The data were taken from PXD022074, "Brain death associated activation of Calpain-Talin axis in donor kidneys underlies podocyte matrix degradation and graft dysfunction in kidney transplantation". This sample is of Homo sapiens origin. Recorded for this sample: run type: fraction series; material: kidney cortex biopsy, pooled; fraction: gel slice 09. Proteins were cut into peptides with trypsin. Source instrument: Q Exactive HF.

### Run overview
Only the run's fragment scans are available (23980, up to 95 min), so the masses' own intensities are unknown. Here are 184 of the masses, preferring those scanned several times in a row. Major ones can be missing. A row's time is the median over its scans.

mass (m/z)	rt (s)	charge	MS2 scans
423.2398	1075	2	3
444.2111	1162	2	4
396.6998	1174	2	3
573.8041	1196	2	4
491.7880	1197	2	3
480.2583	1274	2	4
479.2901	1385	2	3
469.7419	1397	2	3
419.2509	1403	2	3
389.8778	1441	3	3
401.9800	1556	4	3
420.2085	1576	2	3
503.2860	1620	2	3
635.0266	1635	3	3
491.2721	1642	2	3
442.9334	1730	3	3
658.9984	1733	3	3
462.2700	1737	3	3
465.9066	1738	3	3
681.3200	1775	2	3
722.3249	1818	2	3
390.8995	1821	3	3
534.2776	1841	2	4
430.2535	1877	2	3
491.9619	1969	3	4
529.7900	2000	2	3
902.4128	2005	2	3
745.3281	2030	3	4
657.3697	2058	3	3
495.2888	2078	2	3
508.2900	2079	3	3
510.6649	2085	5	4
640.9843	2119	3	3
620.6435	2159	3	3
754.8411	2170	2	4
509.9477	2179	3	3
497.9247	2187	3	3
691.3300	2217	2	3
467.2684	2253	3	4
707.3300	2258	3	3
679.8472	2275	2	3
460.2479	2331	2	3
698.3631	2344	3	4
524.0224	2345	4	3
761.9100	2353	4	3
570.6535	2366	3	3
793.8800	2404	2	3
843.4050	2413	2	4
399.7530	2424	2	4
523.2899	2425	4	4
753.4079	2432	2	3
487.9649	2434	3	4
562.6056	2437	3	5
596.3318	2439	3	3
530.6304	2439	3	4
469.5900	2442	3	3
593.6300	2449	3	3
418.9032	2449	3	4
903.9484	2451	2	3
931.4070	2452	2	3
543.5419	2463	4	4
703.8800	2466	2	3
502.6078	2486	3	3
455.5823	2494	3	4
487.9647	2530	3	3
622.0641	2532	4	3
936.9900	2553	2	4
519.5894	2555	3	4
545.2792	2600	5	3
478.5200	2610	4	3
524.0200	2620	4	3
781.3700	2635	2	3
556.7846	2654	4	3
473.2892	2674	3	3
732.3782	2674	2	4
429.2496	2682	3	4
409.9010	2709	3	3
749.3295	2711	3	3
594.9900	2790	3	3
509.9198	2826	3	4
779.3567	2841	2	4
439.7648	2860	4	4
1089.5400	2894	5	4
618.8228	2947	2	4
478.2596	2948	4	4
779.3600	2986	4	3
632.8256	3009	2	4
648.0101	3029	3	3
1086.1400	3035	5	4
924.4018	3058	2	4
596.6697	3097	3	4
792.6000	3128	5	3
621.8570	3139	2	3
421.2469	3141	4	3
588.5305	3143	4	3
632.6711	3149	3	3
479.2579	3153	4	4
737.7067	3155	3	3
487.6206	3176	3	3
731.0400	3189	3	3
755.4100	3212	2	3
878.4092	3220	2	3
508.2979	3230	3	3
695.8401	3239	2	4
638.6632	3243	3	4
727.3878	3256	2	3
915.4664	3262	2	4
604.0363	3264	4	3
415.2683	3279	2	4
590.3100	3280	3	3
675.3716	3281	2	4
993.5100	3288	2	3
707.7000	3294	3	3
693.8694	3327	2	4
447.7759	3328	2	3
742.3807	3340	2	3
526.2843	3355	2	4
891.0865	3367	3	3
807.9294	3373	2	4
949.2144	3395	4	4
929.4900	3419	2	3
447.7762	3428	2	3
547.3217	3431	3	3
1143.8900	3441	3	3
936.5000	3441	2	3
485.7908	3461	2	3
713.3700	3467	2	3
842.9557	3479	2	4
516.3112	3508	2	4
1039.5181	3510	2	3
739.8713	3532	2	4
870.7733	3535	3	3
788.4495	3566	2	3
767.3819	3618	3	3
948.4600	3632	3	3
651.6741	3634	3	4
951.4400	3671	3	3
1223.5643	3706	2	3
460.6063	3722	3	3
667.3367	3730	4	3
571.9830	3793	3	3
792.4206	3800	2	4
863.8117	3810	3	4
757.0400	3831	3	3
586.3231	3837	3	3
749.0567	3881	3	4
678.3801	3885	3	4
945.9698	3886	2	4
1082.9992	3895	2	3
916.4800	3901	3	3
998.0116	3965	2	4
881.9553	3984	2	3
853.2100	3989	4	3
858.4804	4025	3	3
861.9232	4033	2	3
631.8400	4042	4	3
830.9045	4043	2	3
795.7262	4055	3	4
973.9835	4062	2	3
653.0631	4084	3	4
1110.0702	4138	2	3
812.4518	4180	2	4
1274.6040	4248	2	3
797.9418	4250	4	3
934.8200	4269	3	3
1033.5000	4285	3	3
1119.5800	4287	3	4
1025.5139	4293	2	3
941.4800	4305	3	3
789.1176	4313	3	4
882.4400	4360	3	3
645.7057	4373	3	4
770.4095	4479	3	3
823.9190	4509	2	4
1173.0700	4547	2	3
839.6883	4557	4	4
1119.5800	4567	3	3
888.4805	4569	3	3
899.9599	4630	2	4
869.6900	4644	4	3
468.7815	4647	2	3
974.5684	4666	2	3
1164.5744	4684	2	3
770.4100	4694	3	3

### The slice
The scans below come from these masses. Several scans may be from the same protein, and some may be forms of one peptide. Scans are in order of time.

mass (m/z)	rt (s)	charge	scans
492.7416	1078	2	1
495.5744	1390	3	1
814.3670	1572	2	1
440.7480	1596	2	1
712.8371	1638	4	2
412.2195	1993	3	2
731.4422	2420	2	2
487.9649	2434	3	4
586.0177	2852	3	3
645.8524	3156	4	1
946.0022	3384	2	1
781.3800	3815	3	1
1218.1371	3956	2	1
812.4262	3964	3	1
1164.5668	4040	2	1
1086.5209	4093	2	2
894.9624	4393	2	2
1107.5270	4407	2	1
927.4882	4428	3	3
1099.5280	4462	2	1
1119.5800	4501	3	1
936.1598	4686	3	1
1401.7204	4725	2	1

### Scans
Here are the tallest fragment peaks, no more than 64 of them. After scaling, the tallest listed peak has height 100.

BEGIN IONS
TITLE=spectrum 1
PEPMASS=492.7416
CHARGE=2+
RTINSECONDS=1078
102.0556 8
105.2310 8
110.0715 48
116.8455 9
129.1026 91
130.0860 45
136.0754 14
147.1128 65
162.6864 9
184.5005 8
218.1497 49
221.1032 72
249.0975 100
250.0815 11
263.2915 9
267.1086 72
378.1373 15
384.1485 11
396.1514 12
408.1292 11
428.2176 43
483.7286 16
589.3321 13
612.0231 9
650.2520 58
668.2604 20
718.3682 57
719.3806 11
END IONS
Assignment: EHETNGVAK
How sure: firm
Source protein: Signal transducer and activator of transcription 1-alpha/beta (STAT1, P42224)
Peak labels:
147.11 y1+
218.15 y2+
589.33 y6+
718.37 y7+
428.22 y8++
267.11 b2+
396.15 b3+
668.26 b6+
129.10 y1-H2O+
130.09 y1-NH3+
249.10 b2-H2O+
378.14 b3-H2O+
650.25 b6-H2O+
102.06 a1+
483.73 precursor-H2O++
110.07 imm(H)

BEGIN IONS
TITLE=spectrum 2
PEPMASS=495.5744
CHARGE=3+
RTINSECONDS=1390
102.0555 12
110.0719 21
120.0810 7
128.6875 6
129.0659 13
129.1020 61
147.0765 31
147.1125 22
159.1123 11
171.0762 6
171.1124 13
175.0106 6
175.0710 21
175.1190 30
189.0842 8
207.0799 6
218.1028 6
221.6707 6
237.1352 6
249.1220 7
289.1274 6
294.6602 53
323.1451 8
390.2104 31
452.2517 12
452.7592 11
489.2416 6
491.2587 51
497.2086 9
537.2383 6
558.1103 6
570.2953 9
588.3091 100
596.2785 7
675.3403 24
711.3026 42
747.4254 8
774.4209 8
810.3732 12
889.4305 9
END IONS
Assignment: SSGQHVDVSPTSQR
How sure: firm
Source protein: Aconitate hydratase, mitochondrial (ACO2, Q99798)
Peak labels:
175.12 y1+
390.21 y3+
491.26 y4+
588.31 y5+
294.66 y5++
675.34 y6+
774.42 y7+
889.43 y8+
175.07 b2+
497.21 b5+
596.28 b6+
711.30 b7+
810.37 b8+
570.30 y5-H2O+
147.08 a2+
237.14 internal HV
323.15 internal GQH
110.07 imm(H)

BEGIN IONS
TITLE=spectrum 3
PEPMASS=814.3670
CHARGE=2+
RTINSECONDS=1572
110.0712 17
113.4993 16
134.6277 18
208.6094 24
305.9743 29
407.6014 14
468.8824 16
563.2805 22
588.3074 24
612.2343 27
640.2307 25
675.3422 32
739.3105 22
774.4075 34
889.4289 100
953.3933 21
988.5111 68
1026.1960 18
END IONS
Assignment: (fo)-DSSGQHVDVSPTSQR
How sure: speculative
Source protein: Aconitate hydratase, mitochondrial (ACO2, Q99798), if the peptide is right
Peak labels:
588.31 y5+
675.34 y6+
774.41 y7+
889.43 y8+
988.51 y9+
563.28 y10++
640.23 b6+
739.31 b7+
953.39 b9+
612.23 a6+
110.07 imm(H)

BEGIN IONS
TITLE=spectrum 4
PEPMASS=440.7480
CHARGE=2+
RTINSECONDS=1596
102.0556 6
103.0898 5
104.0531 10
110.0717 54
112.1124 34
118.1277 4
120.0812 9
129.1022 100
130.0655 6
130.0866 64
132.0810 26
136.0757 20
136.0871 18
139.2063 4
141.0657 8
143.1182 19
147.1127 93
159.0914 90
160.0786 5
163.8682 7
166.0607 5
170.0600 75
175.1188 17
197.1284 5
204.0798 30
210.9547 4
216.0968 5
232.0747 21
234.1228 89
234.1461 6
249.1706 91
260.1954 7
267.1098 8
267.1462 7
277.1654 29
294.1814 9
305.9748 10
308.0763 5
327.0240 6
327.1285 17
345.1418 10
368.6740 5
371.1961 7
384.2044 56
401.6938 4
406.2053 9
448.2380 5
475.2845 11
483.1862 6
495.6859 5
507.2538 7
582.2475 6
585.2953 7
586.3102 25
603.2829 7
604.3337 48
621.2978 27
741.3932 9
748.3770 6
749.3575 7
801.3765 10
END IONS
Assignment: (+26)-IHETNLK
How sure: good
Source protein: Aconitate hydratase, mitochondrial (ACO2, Q99798)
Peak labels:
147.11 y1+
260.20 y2+
475.28 y4+
604.33 y5+
741.39 y6+
371.20 y6++
277.17 b2+
406.21 b3+
507.25 b4+
621.30 b5+
129.10 y1-H2O+
130.09 y1-NH3+
586.31 y5-H2O+
603.28 b5-H2O+
112.11 a1+
249.17 a2+
216.10 internal TN
267.11 internal HE
327.13 internal ETN-H2O
345.14 internal ETN
102.06 imm(E)
110.07 imm(H)

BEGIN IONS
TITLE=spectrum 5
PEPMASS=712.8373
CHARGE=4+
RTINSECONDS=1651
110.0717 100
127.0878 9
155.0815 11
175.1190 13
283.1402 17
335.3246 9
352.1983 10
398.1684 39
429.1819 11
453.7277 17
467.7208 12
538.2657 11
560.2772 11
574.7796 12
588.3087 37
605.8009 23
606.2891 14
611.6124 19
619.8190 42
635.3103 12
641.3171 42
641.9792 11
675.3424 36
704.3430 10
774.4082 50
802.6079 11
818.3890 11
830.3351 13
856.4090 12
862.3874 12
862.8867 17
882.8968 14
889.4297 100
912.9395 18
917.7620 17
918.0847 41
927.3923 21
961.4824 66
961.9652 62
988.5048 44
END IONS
Relative to scan 2, the neutral mass is about 1363.62 Da heavier. Recurring here: that scan's y1+, y5+, y6+, y7+ and y8+.
Assignment: PGQDTYQHPPKDSSGQHVDVSPTSQR
How sure: firm
Source protein: Aconitate hydratase, mitochondrial (ACO2, Q99798)
Peak labels:
175.12 y1+
588.31 y5+
675.34 y6+
774.41 y7+
889.43 y8+
988.50 y9+
912.94 y17++
641.32 y18+++
917.76 y25+++
155.08 b2+
283.14 b3+
398.17 b4+
927.39 b8+
862.39 b16++
127.09 a2+
110.07 imm(H)
862.89 b16++ isotope

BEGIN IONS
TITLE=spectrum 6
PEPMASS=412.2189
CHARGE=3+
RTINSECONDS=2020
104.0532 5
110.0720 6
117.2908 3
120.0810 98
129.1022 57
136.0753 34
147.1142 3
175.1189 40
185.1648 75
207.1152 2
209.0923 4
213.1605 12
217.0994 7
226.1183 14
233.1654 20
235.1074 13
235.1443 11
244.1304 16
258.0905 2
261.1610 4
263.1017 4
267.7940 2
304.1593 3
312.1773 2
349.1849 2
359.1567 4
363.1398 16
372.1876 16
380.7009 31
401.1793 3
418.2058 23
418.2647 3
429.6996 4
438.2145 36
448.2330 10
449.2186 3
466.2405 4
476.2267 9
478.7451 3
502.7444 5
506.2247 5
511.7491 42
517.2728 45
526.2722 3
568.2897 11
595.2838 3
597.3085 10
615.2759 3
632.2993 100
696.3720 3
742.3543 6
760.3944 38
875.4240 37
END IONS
Assignment: VLFDKDVNER
How sure: firm
Source protein: Signal transducer and activator of transcription 1-alpha/beta (STAT1, P42224)
Peak labels:
175.12 y1+
304.16 y2+
418.21 y3+
517.27 y4+
632.30 y5+
760.39 y6+
380.70 y6++
875.42 y7+
438.21 y7++
511.75 y8++
568.29 y9++
213.16 b2+
401.18 y3-NH3+
615.28 y5-NH3+
372.19 y6-NH3++
429.70 y7-NH3++
502.74 y8-H2O++
185.16 a2+
233.17 internal LF-CO
235.11 internal FD-CO
244.13 internal DK
261.16 internal LF
263.10 internal FD
359.16 internal DKD
506.22 internal FDKD
120.08 imm(F)

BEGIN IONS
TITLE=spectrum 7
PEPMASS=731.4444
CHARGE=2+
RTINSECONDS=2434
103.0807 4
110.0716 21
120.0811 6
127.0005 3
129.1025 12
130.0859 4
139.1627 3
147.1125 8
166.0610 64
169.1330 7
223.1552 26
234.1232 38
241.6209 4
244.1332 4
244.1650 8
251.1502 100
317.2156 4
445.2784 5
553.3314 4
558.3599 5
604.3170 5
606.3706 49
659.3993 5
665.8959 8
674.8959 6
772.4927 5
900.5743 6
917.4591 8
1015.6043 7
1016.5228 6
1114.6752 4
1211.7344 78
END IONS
Assignment: IHPVDKLTIQGLK
How sure: firm
Source protein: Aconitate hydratase, mitochondrial (ACO2, Q99798)
Peak labels:
147.11 y1+
317.22 y3+
445.28 y4+
558.36 y5+
659.40 y6+
772.49 y7+
900.57 y8+
1015.60 y9+
1114.68 y10+
1211.73 y11+
606.37 y11++
674.90 y12++
251.15 b2+
129.10 y1-H2O+
130.09 y1-NH3+
665.90 y12-H2O++
223.16 a2+
553.33 internal PVDKL
110.07 imm(H)

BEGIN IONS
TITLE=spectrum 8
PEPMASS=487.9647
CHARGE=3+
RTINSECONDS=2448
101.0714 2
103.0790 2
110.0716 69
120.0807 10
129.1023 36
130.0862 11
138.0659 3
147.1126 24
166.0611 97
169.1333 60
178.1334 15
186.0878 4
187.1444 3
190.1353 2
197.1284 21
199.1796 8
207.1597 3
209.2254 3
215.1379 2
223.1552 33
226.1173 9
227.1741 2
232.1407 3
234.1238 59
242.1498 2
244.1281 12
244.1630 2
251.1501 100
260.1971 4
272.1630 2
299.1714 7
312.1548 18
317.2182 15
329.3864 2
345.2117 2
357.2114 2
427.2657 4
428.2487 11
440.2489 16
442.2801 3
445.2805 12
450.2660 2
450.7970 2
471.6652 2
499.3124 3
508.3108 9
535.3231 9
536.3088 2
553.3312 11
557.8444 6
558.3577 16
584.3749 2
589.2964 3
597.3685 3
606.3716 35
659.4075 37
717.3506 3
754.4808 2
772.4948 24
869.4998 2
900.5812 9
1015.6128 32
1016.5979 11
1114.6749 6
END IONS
Same neutral mass as scan 7, at another charge and at about the same time. Shared peaks include scan 7's y4+, y5+, y6+, y7+, y8+, y9+, y10+ and y11++.
Assignment: IHPVDKLTIQGLK
How sure: firm
Source protein: Aconitate hydratase, mitochondrial (ACO2, Q99798)
Peak labels:
147.11 y1+
260.20 y2+
317.22 y3+
445.28 y4+
558.36 y5+
659.41 y6+
772.49 y7+
900.58 y8+
450.80 y8++
1015.61 y9+
508.31 y9++
1114.67 y10+
557.84 y10++
606.37 y11++
450.27 y12+++
251.15 b2+
129.10 y1-H2O+
130.09 y1-NH3+
427.27 y4-H2O+
428.25 y4-NH3+
754.48 y7-H2O+
442.28 y8-NH3++
597.37 y11-H2O++
223.16 a2+
169.13 internal PV-CO
186.09 internal QG
187.14 internal LT-CO
197.13 internal PV
215.14 internal LT
242.15 internal IQ
244.13 internal DK
299.17 internal IQG
312.15 internal PVD
357.21 internal DKL
440.25 internal PVDK
553.33 internal PVDKL
101.07 imm(Q)
110.07 imm(H)

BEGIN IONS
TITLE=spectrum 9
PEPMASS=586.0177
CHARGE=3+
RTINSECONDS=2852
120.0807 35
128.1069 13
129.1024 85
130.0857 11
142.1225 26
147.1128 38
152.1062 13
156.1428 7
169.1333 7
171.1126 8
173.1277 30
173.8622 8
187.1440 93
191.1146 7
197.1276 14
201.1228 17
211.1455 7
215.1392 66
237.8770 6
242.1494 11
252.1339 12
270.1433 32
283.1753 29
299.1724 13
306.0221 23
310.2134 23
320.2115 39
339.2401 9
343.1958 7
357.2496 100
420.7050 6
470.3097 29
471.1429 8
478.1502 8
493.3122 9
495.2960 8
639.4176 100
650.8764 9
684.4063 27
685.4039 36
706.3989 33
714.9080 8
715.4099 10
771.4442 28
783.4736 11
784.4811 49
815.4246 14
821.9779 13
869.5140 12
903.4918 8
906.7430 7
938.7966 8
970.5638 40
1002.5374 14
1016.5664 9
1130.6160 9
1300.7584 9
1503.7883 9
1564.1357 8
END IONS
Assignment: LTIQGLKDFTPGKPLK
How sure: firm
Source protein: Aconitate hydratase, mitochondrial (ACO2, Q99798)
Peak labels:
147.11 y1+
357.25 y3+
639.42 y6+
320.21 y6++
1300.76 y12+
650.88 y12++
714.91 y13++
771.44 y14++
821.98 y15++
215.14 b2+
869.51 b8+
1016.57 b9+
129.10 y1-H2O+
130.09 y1-NH3+
339.24 y3-H2O+
706.40 y13-NH3++
197.13 b2-H2O+
310.21 b3-H2O+
495.30 b5-H2O+
187.14 a2+
171.11 internal GL
211.15 internal PL
242.15 internal IQ
283.18 internal PGK
299.17 internal IQG
343.20 internal TIQ
493.31 internal PGKPL
120.08 imm(F)
715.41 y13++ isotope

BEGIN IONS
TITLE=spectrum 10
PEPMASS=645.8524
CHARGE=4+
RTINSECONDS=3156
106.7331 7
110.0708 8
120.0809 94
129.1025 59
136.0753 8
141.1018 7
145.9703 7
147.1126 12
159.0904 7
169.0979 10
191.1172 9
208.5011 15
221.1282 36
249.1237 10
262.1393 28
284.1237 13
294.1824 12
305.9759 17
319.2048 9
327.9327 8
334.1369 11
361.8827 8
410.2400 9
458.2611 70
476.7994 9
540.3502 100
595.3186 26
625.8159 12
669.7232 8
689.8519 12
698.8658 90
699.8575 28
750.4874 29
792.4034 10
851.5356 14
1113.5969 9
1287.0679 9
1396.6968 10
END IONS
Assignment: KQGLLPLTFADPADYNKIHPVDK
How sure: good
Source protein: Aconitate hydratase, mitochondrial (ACO2, Q99798)
Peak labels:
147.11 y1+
262.14 y2+
458.26 y4+
595.32 y5+
1113.60 y9+
698.87 y12++
540.35 b5+
319.20 b6++
750.49 b7+
851.54 b8+
129.10 y1-H2O+
689.85 y12-H2O++
120.08 b2-H2O++
410.24 b4-NH3+
141.10 internal PA-CO
169.10 internal PA
221.13 internal TF-CO
249.12 internal TF
284.12 internal ADP
334.14 internal FAD
110.07 imm(H)
136.08 imm(Y)

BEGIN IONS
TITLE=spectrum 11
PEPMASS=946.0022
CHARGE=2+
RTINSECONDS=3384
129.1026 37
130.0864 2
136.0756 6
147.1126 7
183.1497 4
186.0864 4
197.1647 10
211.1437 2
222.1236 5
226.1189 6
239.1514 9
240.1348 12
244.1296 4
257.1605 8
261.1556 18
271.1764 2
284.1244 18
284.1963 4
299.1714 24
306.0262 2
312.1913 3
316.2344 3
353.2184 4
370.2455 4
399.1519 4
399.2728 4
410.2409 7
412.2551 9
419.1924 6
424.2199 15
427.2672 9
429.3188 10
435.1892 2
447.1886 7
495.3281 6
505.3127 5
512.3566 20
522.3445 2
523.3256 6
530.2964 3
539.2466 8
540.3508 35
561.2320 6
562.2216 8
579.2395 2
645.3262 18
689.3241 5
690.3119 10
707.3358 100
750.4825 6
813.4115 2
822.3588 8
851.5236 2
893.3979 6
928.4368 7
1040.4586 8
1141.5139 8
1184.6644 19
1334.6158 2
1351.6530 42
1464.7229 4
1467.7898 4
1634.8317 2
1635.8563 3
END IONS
Against scan 10, the neutral mass is about 689.39 Da lighter. Shared peaks include that scan's b5+, b7+, b8+ and y1+.
Assignment: KQGLLPLTFADPADYNK
How sure: firm
Source protein: Aconitate hydratase, mitochondrial (ACO2, Q99798)
Peak labels:
147.11 y1+
261.16 y2+
424.22 y3+
539.25 y4+
707.34 y6+
822.36 y7+
893.40 y8+
1040.46 y9+
1141.51 y10+
1351.65 y12+
1464.72 y13+
1634.83 y15+
257.16 b2+
427.27 b4+
540.35 b5+
750.48 b7+
851.52 b8+
1184.66 b11+
1467.79 b14+
129.10 y1-H2O+
130.09 y1-NH3+
244.13 y2-NH3+
689.32 y6-H2O+
690.31 y6-NH3+
1334.62 y12-NH3+
239.15 b2-H2O+
240.13 b2-NH3+
410.24 b4-NH3+
522.34 b5-H2O+
523.33 b5-NH3+
399.27 a4+
512.36 a5+
183.15 internal LP-CO
186.09 internal QG
211.14 internal LP
284.12 internal ADP
284.20 internal GLL
299.17 internal QGL
312.19 internal PLT
399.15 internal DPAD
412.26 internal QGLL
435.19 internal TFAD
447.19 internal PADY
530.30 internal PLTFA
561.23 internal PADYN
645.33 internal PLTFAD
136.08 imm(Y)

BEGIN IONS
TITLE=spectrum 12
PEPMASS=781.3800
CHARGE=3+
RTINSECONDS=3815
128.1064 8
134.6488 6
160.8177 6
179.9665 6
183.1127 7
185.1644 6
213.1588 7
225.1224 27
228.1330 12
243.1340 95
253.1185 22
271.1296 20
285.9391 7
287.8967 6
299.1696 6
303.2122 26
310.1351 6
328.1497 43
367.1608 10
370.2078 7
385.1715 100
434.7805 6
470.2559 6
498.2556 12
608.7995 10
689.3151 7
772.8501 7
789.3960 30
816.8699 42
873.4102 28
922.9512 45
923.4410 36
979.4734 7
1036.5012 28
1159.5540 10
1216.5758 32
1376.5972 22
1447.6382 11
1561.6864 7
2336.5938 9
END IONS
Assignment: (ac)-DLGGIVLANAC(cam)GPC(cam)IGQWDRK
How sure: fair
Source protein: Aconitate hydratase, mitochondrial (ACO2, Q99798), if the peptide is right
Peak labels:
303.21 y2+
789.40 y6+
1159.55 y9+
1216.58 y10+
608.80 y10++
1376.60 y11+
1447.64 y12+
1561.69 y13+
816.87 y14++
873.41 y15++
922.95 y16++
979.47 y17++
1036.50 y19++
271.13 b2+
328.15 b3+
385.17 b4+
498.26 b5+
772.85 y13-NH3++
253.12 b2-H2O+
310.14 b3-H2O+
367.16 b4-H2O+
243.13 a2+
470.26 a5+
185.16 internal IV-CO
213.16 internal IV
228.13 internal LGG
299.17 internal LAN
370.21 internal LANA

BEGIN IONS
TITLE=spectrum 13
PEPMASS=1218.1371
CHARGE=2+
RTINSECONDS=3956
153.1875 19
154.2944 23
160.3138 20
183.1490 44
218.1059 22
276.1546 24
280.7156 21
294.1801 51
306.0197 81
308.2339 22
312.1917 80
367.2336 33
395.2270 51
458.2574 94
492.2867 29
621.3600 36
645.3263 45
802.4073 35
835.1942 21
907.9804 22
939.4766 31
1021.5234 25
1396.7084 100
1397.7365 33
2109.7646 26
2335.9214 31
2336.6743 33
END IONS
Assignment: (pyro)-QGLLPLTFADPADYNKIHPVDK
How sure: tentative
Source protein: Aconitate hydratase, mitochondrial (ACO2, Q99798), if the peptide is right
Peak labels:
458.26 y4+
1396.71 y12+
395.23 b4+
492.29 b5+
1021.52 b10-H2O+
367.23 a4+
294.18 internal PLT-H2O
312.19 internal PLT
645.33 internal PLTFAD

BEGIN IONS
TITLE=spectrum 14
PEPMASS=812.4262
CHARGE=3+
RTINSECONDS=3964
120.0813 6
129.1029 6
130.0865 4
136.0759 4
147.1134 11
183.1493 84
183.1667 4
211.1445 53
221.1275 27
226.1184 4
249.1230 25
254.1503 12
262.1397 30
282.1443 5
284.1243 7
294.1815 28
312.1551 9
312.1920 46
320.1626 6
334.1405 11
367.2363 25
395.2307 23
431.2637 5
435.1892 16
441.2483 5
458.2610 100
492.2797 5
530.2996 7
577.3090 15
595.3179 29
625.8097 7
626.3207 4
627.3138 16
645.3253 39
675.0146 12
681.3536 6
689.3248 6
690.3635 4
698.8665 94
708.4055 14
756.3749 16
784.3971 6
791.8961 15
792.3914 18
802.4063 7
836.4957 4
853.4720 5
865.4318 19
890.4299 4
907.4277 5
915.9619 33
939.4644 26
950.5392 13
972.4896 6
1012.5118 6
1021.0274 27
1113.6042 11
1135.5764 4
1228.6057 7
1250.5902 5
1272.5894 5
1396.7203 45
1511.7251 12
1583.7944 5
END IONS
Compared with scan 10, this peptide measures about 145.12 Da lighter. The peaks in common include scan 10's y1+, y2+, y4+, y5+, y9+ and y12++. Moved by the same mass: that scan's b5+ to 395.23 (b4+ here).
Assignment: (pyro)-QGLLPLTFADPADYNKIHPVDK
How sure: firm
Source protein: Aconitate hydratase, mitochondrial (ACO2, Q99798)
Peak labels:
147.11 y1+
262.14 y2+
458.26 y4+
595.32 y5+
708.41 y6+
836.50 y7+
950.54 y8+
1113.60 y9+
1396.72 y12+
698.87 y12++
1511.73 y13+
756.37 y13++
791.90 y14++
865.43 y15++
915.96 y16++
972.49 y17++
1021.03 y18++
282.14 b3+
395.23 b4+
492.28 b5+
853.47 b8+
129.10 y1-H2O+
130.09 y1-NH3+
577.31 y5-H2O+
690.36 y12-NH3++
907.43 y16-NH3++
1012.51 y18-NH3++
254.15 a3+
367.24 a4+
183.15 internal LP-CO
211.14 internal LP
221.13 internal TF-CO
249.12 internal TF
284.12 internal ADP
294.18 internal PLT-H2O
312.16 internal PVD
312.19 internal PLT
320.16 internal TFA
334.14 internal FAD
435.19 internal TFAD
530.30 internal PLTFA
645.33 internal PLTFAD
689.32 internal PADYNK
120.08 imm(F)
136.08 imm(Y)
792.39 y14++ isotope

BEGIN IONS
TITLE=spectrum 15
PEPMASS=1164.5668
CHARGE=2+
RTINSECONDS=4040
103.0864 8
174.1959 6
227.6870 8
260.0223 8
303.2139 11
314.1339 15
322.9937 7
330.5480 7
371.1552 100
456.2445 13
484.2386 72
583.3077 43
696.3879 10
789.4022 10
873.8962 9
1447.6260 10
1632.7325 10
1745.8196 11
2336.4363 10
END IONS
Assignment: (fo)-DLGGIVLANAC(cam)GPC(cam)IGQWDRK
How sure: tentative
Source protein: Aconitate hydratase, mitochondrial (ACO2, Q99798), if the peptide is right
Peak labels:
303.21 y2+
789.40 y6+
1632.73 y14+
1745.82 y15+
314.13 b3+
371.16 b4+
484.24 b5+
583.31 b6+
696.39 b7+
456.24 a5+

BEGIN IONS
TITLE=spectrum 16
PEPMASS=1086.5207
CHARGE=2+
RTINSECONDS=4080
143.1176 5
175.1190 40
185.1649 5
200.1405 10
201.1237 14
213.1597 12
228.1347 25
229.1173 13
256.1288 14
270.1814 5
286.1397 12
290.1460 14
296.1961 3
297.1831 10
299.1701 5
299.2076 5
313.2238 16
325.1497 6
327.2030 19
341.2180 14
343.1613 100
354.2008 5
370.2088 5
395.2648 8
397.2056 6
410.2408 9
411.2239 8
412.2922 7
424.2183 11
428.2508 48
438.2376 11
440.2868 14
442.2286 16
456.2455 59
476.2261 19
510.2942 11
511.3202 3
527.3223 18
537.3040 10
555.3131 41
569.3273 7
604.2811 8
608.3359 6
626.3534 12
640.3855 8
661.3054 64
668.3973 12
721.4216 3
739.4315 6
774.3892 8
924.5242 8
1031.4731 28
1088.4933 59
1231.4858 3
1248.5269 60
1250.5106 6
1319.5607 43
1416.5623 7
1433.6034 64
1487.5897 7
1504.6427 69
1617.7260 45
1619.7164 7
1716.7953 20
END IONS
Assignment: DLGGIVLANAC(cam)GPC(cam)IGQWDR
How sure: firm
Source protein: Aconitate hydratase, mitochondrial (ACO2, Q99798)
Peak labels:
175.12 y1+
290.15 y2+
476.23 y3+
604.28 y4+
661.31 y5+
774.39 y6+
1031.47 y8+
1088.49 y9+
1248.53 y10+
1319.56 y11+
1433.60 y12+
1504.64 y13+
1617.73 y14+
1716.80 y15+
229.12 b2+
286.14 b3+
343.16 b4+
456.25 b5+
555.31 b6+
668.40 b7+
739.43 b8+
325.15 b4-H2O+
438.24 b5-H2O+
537.30 b6-H2O+
721.42 b8-H2O+
201.12 a2+
428.25 a5+
527.32 a6+
185.16 internal IV-CO
213.16 internal IV
228.13 internal LGG
270.18 internal GIV
299.17 internal LAN
327.20 internal GGIV
341.22 internal LGGI
370.21 internal LANA

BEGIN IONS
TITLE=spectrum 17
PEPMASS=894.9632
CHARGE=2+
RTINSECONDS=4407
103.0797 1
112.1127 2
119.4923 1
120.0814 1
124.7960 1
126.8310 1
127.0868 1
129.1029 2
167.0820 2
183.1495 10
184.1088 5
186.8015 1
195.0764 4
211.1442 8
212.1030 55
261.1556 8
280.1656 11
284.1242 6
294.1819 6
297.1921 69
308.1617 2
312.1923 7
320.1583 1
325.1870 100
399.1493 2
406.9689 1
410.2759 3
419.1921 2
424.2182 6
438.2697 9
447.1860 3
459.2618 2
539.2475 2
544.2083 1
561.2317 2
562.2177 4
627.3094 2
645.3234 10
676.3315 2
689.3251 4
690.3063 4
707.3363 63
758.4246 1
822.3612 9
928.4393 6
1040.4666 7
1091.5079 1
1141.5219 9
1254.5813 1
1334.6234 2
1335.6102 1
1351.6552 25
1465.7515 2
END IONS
Compared with scan 11, the neutral mass is about 102.08 Da lighter. Shared peaks include that scan's y2+, y3+, y4+, y6+, y7+, y9+, y10+ and y12+. Moved by the same mass: scan 11's b4+ to 325.19 (b3+ here), b5+ to 438.27 (b4+ here).
Assignment: (+26)-QGLLPLTFADPADYNK
How sure: good
Source protein: Aconitate hydratase, mitochondrial (ACO2, Q99798)
Peak labels:
261.16 y2+
424.22 y3+
539.25 y4+
707.34 y6+
822.36 y7+
1040.47 y9+
1141.52 y10+
1351.66 y12+
676.33 y12++
212.10 b2+
325.19 b3+
438.27 b4+
129.10 y1-H2O+
689.33 y6-H2O+
690.31 y6-NH3+
1334.62 y12-NH3+
195.08 b2-NH3+
308.16 b3-NH3+
127.09 a1+
184.11 a2+
297.19 a3+
410.28 a4+
183.15 internal LP-CO
211.14 internal LP
284.12 internal ADP
294.18 internal PLT-H2O
312.19 internal PLT
320.16 internal TFA
399.15 internal DPAD
447.19 internal PADY
459.26 internal PLTF
561.23 internal PADYN
645.32 internal PLTFAD
120.08 imm(F)

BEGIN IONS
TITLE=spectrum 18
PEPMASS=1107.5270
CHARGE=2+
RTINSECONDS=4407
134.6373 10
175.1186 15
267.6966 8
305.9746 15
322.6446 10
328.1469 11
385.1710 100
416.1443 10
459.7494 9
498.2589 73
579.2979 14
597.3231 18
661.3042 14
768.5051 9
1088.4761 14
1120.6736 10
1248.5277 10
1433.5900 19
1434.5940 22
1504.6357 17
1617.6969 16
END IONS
Relative to scan 16, the neutral mass is about 42.01 Da heavier. The peaks in common include that scan's y1+, y5+, y9+, y10+, y12+, y13+ and y14+. Shifted by that mass: scan 16's b3+ to 328.15, b4+ to 385.17, b5+ to 498.26, b6+ to 597.32.
Assignment: (ac)-DLGGIVLANAC(cam)GPC(cam)IGQWDR
How sure: good
Source protein: Aconitate hydratase, mitochondrial (ACO2, Q99798)
Peak labels:
175.12 y1+
661.30 y5+
1088.48 y9+
1248.53 y10+
1433.59 y12+
1504.64 y13+
1617.70 y14+
328.15 b3+
385.17 b4+
498.26 b5+
597.32 b6+
1434.59 y12+ isotope

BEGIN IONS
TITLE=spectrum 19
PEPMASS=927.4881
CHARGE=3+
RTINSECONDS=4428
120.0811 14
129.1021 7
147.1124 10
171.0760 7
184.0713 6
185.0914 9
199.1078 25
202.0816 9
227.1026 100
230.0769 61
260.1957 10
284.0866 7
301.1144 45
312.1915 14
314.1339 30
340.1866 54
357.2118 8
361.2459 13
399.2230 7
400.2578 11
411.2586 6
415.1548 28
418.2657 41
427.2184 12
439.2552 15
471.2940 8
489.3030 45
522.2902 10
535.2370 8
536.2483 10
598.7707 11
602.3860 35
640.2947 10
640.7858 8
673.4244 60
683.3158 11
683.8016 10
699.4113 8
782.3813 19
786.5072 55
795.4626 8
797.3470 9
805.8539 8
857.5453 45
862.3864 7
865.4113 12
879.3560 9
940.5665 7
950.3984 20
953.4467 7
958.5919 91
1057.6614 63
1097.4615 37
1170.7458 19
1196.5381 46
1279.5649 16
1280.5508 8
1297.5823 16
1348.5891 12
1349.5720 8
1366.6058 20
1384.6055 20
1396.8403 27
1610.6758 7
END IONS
Assignment: NDANPETHAFVTSPEIVTALAIAGTLK
How sure: firm
Source protein: Aconitate hydratase, mitochondrial (ACO2, Q99798)
Peak labels:
147.11 y1+
260.20 y2+
361.25 y3+
418.27 y4+
489.30 y5+
602.39 y6+
673.42 y7+
786.51 y8+
857.55 y9+
958.59 y10+
1057.66 y11+
1170.75 y12+
1396.84 y14+
230.08 b2+
301.11 b3+
415.15 b4+
879.36 b8+
950.40 b9+
1097.46 b10+
1196.54 b11+
598.77 b11++
1297.58 b12+
1384.61 b13+
805.85 b15++
129.10 y1-H2O+
400.26 y4-H2O+
471.29 y5-H2O+
284.09 b3-NH3+
1279.56 b12-H2O+
1280.55 b12-NH3+
640.29 b12-H2O++
640.79 b12-NH3++
1366.61 b13-H2O+
683.80 b13-H2O++
797.35 b15-NH3++
953.45 b18-H2O++
202.08 a2+
185.09 internal SP
199.11 internal PE-CO
227.10 internal PE
314.13 internal SPE
340.19 internal PEI
357.21 internal TALA
427.22 internal SPEI
439.26 internal PEIV
536.25 internal PETHA
683.32 internal PETHAF
120.08 imm(F)

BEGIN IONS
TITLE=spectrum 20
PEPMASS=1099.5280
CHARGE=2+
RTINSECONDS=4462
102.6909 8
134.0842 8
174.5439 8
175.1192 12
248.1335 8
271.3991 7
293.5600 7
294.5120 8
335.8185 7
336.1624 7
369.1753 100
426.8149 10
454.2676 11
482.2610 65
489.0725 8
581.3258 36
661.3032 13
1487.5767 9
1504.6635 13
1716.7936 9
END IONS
Assignment: (+26)-DLGGIVLANAC(cam)GPC(cam)IGQWDR
How sure: tentative
Source protein: Aconitate hydratase, mitochondrial (ACO2, Q99798), if the peptide is right
Peak labels:
175.12 y1+
661.30 y5+
1504.66 y13+
1716.79 y15+
369.18 b4+
482.26 b5+
581.33 b6+
454.27 a5+

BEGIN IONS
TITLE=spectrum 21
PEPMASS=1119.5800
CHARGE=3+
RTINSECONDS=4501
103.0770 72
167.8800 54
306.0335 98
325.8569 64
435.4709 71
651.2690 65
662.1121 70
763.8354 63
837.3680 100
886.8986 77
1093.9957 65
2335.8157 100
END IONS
Assignment: NFTGRN(deam)DANPETHAFVTSPEIVTALAIAGTLK
How sure: speculative
Next best: N(deam)FTGRNDANPETHAFVTSPEIVTALAIAGTLK (speculative); NFTGRNDAN(deam)PETHAFVTSPEIVTALAIAGTLK (speculative)
The site of the modification is ambiguous.
Source protein: Aconitate hydratase, mitochondrial (ACO2, Q99798), if the peptide is right
Peak labels under the best match:
763.84 b14++
837.37 b15++
886.90 b16++
1094.00 b20++
651.27 b12-NH3++

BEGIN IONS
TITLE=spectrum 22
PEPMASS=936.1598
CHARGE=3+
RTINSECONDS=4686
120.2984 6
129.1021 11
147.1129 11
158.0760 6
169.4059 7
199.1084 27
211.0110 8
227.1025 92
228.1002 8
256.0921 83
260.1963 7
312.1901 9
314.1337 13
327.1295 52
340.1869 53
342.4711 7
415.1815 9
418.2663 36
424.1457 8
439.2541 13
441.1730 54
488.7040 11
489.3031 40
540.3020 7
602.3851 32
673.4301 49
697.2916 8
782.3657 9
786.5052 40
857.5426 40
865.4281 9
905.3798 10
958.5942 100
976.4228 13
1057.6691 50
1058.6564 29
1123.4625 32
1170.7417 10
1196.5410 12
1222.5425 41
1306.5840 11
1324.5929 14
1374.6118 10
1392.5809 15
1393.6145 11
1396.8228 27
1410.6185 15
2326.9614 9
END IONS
Compared with scan 19, this peptide measures about 26.02 Da heavier. The peaks in common include that scan's y6+, y7+, y8+, y9+, y10+, y11+, y12+ and y14+. Shifted by that mass: scan 19's b2+ to 256.09, b3+ to 327.13, b4+ to 441.17, b8+ to 905.38, b9+ to 976.42.
Assignment: (+26)-NDANPETHAFVTSPEIVTALAIAGTLK
How sure: good
Source protein: Aconitate hydratase, mitochondrial (ACO2, Q99798)
Peak labels:
147.11 y1+
260.20 y2+
418.27 y4+
489.30 y5+
602.39 y6+
673.43 y7+
786.51 y8+
857.54 y9+
958.59 y10+
1057.67 y11+
1170.74 y12+
1396.82 y14+
256.09 b2+
327.13 b3+
441.17 b4+
905.38 b8+
976.42 b9+
488.70 b9++
1123.46 b10+
1222.54 b11+
1410.62 b13+
129.10 y1-H2O+
424.15 b4-NH3+
1306.58 b12-NH3+
1393.61 b13-NH3+
697.29 b13-NH3++
228.10 a2+
199.11 internal PE-CO
227.10 internal PE
314.13 internal SPE
340.19 internal PEI
415.18 internal TSPE
439.25 internal PEIV
540.30 internal PEIVT

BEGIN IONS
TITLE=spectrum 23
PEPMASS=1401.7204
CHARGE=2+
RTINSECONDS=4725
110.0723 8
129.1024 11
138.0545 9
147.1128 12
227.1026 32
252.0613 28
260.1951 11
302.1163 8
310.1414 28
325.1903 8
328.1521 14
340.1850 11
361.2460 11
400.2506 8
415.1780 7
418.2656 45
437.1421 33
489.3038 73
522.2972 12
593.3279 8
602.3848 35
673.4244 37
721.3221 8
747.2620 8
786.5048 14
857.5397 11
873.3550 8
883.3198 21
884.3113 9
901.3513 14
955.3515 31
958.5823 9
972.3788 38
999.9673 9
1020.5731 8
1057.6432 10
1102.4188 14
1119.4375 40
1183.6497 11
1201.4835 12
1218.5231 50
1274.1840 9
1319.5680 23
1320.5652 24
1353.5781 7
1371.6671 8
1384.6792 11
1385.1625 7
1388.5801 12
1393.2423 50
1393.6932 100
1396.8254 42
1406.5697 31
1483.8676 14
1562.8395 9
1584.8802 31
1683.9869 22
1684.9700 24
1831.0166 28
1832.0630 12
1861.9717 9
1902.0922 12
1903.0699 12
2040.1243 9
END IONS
Relative to scan 19, this peptide measures about 21.98 Da heavier. The peaks in common include scan 19's y5+, y6+, y7+, y8+, y9+, y10+, y11+ and y14+. Moved by the same mass: scan 19's b2+ to 252.06, b4+ to 437.14, b8+ to 901.35, b9+ to 972.38, b10+ to 1119.44.
Assignment: NDANPETHAFVTSPEIVTALAIAGTLK with a sodium ion in place of a proton (+21.982 Da); the site is not settled
How sure: good
Source protein: Aconitate hydratase, mitochondrial (ACO2, Q99798)
Peak labels:
147.11 y1+
260.20 y2+
361.25 y3+
418.27 y4+
489.30 y5+
602.38 y6+
673.42 y7+
786.50 y8+
857.54 y9+
958.58 y10+
1057.64 y11+
1396.83 y14+
1483.87 y15+
1683.99 y17+
1902.09 y19+
1183.65 y23++
252.06 b2+
437.14 b4+
901.35 b8+
972.38 b9+
1119.44 b10+
1218.52 b11+
1319.57 b12+
1406.57 b13+
129.10 y1-H2O+
400.25 y4-H2O+
747.26 b7-NH3+
883.32 b8-H2O+
884.31 b8-NH3+
955.35 b9-NH3+
1102.42 b10-NH3+
1201.48 b11-NH3+
1388.58 b13-H2O+
999.97 b19-H2O++
227.10 internal PE
310.14 internal PET-H2O
328.15 internal PET
340.19 internal PEI
110.07 imm(H)
1320.57 b12+ isotope

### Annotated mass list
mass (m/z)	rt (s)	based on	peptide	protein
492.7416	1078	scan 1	EHETNGVAK	STAT1
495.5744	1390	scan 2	SSGQHVDVSPTSQR	ACO2
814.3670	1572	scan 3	(fo)-DSSGQHVDVSPTSQR (only a guess)	ACO2, if the peptide is right
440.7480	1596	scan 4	(+26)-IHETNLK	ACO2
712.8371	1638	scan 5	PGQDTYQHPPKDSSGQHVDVSPTSQR	ACO2
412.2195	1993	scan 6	VLFDKDVNER	STAT1
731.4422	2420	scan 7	IHPVDKLTIQGLK	ACO2
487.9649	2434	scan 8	IHPVDKLTIQGLK	ACO2
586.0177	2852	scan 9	LTIQGLKDFTPGKPLK	ACO2
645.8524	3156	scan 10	KQGLLPLTFADPADYNKIHPVDK	ACO2
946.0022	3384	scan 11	KQGLLPLTFADPADYNK	ACO2
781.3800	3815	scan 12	(ac)-DLGGIVLANAC(cam)GPC(cam)IGQWDRK (uncertain)	ACO2, if the peptide is right
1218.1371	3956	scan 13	(pyro)-QGLLPLTFADPADYNKIHPVDK (uncertain)	ACO2, if the peptide is right
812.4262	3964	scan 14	(pyro)-QGLLPLTFADPADYNKIHPVDK	ACO2
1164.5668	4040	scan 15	(fo)-DLGGIVLANAC(cam)GPC(cam)IGQWDRK (only a guess)	ACO2, if the peptide is right
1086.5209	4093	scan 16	DLGGIVLANAC(cam)GPC(cam)IGQWDR	ACO2
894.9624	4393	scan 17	(+26)-QGLLPLTFADPADYNK	ACO2
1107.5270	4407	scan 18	(ac)-DLGGIVLANAC(cam)GPC(cam)IGQWDR	ACO2
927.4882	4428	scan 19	NDANPETHAFVTSPEIVTALAIAGTLK	ACO2
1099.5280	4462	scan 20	(+26)-DLGGIVLANAC(cam)GPC(cam)IGQWDR (only a guess)	ACO2, if the peptide is right
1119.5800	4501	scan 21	NFTGRN(deam)DANPETHAFVTSPEIVTALAIAGTLK (only a guess)	ACO2, if the peptide is right
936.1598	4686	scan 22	(+26)-NDANPETHAFVTSPEIVTALAIAGTLK	ACO2
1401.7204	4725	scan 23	NDANPETHAFVTSPEIVTALAIAGTLK + a sodium ion in place of a proton (+21.982 Da) (site open)	ACO2

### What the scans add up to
- Scans 1 and 6: 2 peptides of Signal transducer and activator of transcription 1-alpha/beta (STAT1, P42224). These scans cover residues 181-189 and 362-371 of its 750 residues.
- Scans 2, 4, 5, 7, 8, 9, 10, 11, 14, 16, 17, 18, 19, 22 and 23: 11 peptides of Aconitate hydratase, mitochondrial (ACO2, Q99798). These scans cover residues 438-457, 480-506, 539-564 and 694-739 of its 780 residues. Scans 3, 12, 13, 15, 20 and 21 may belong here too.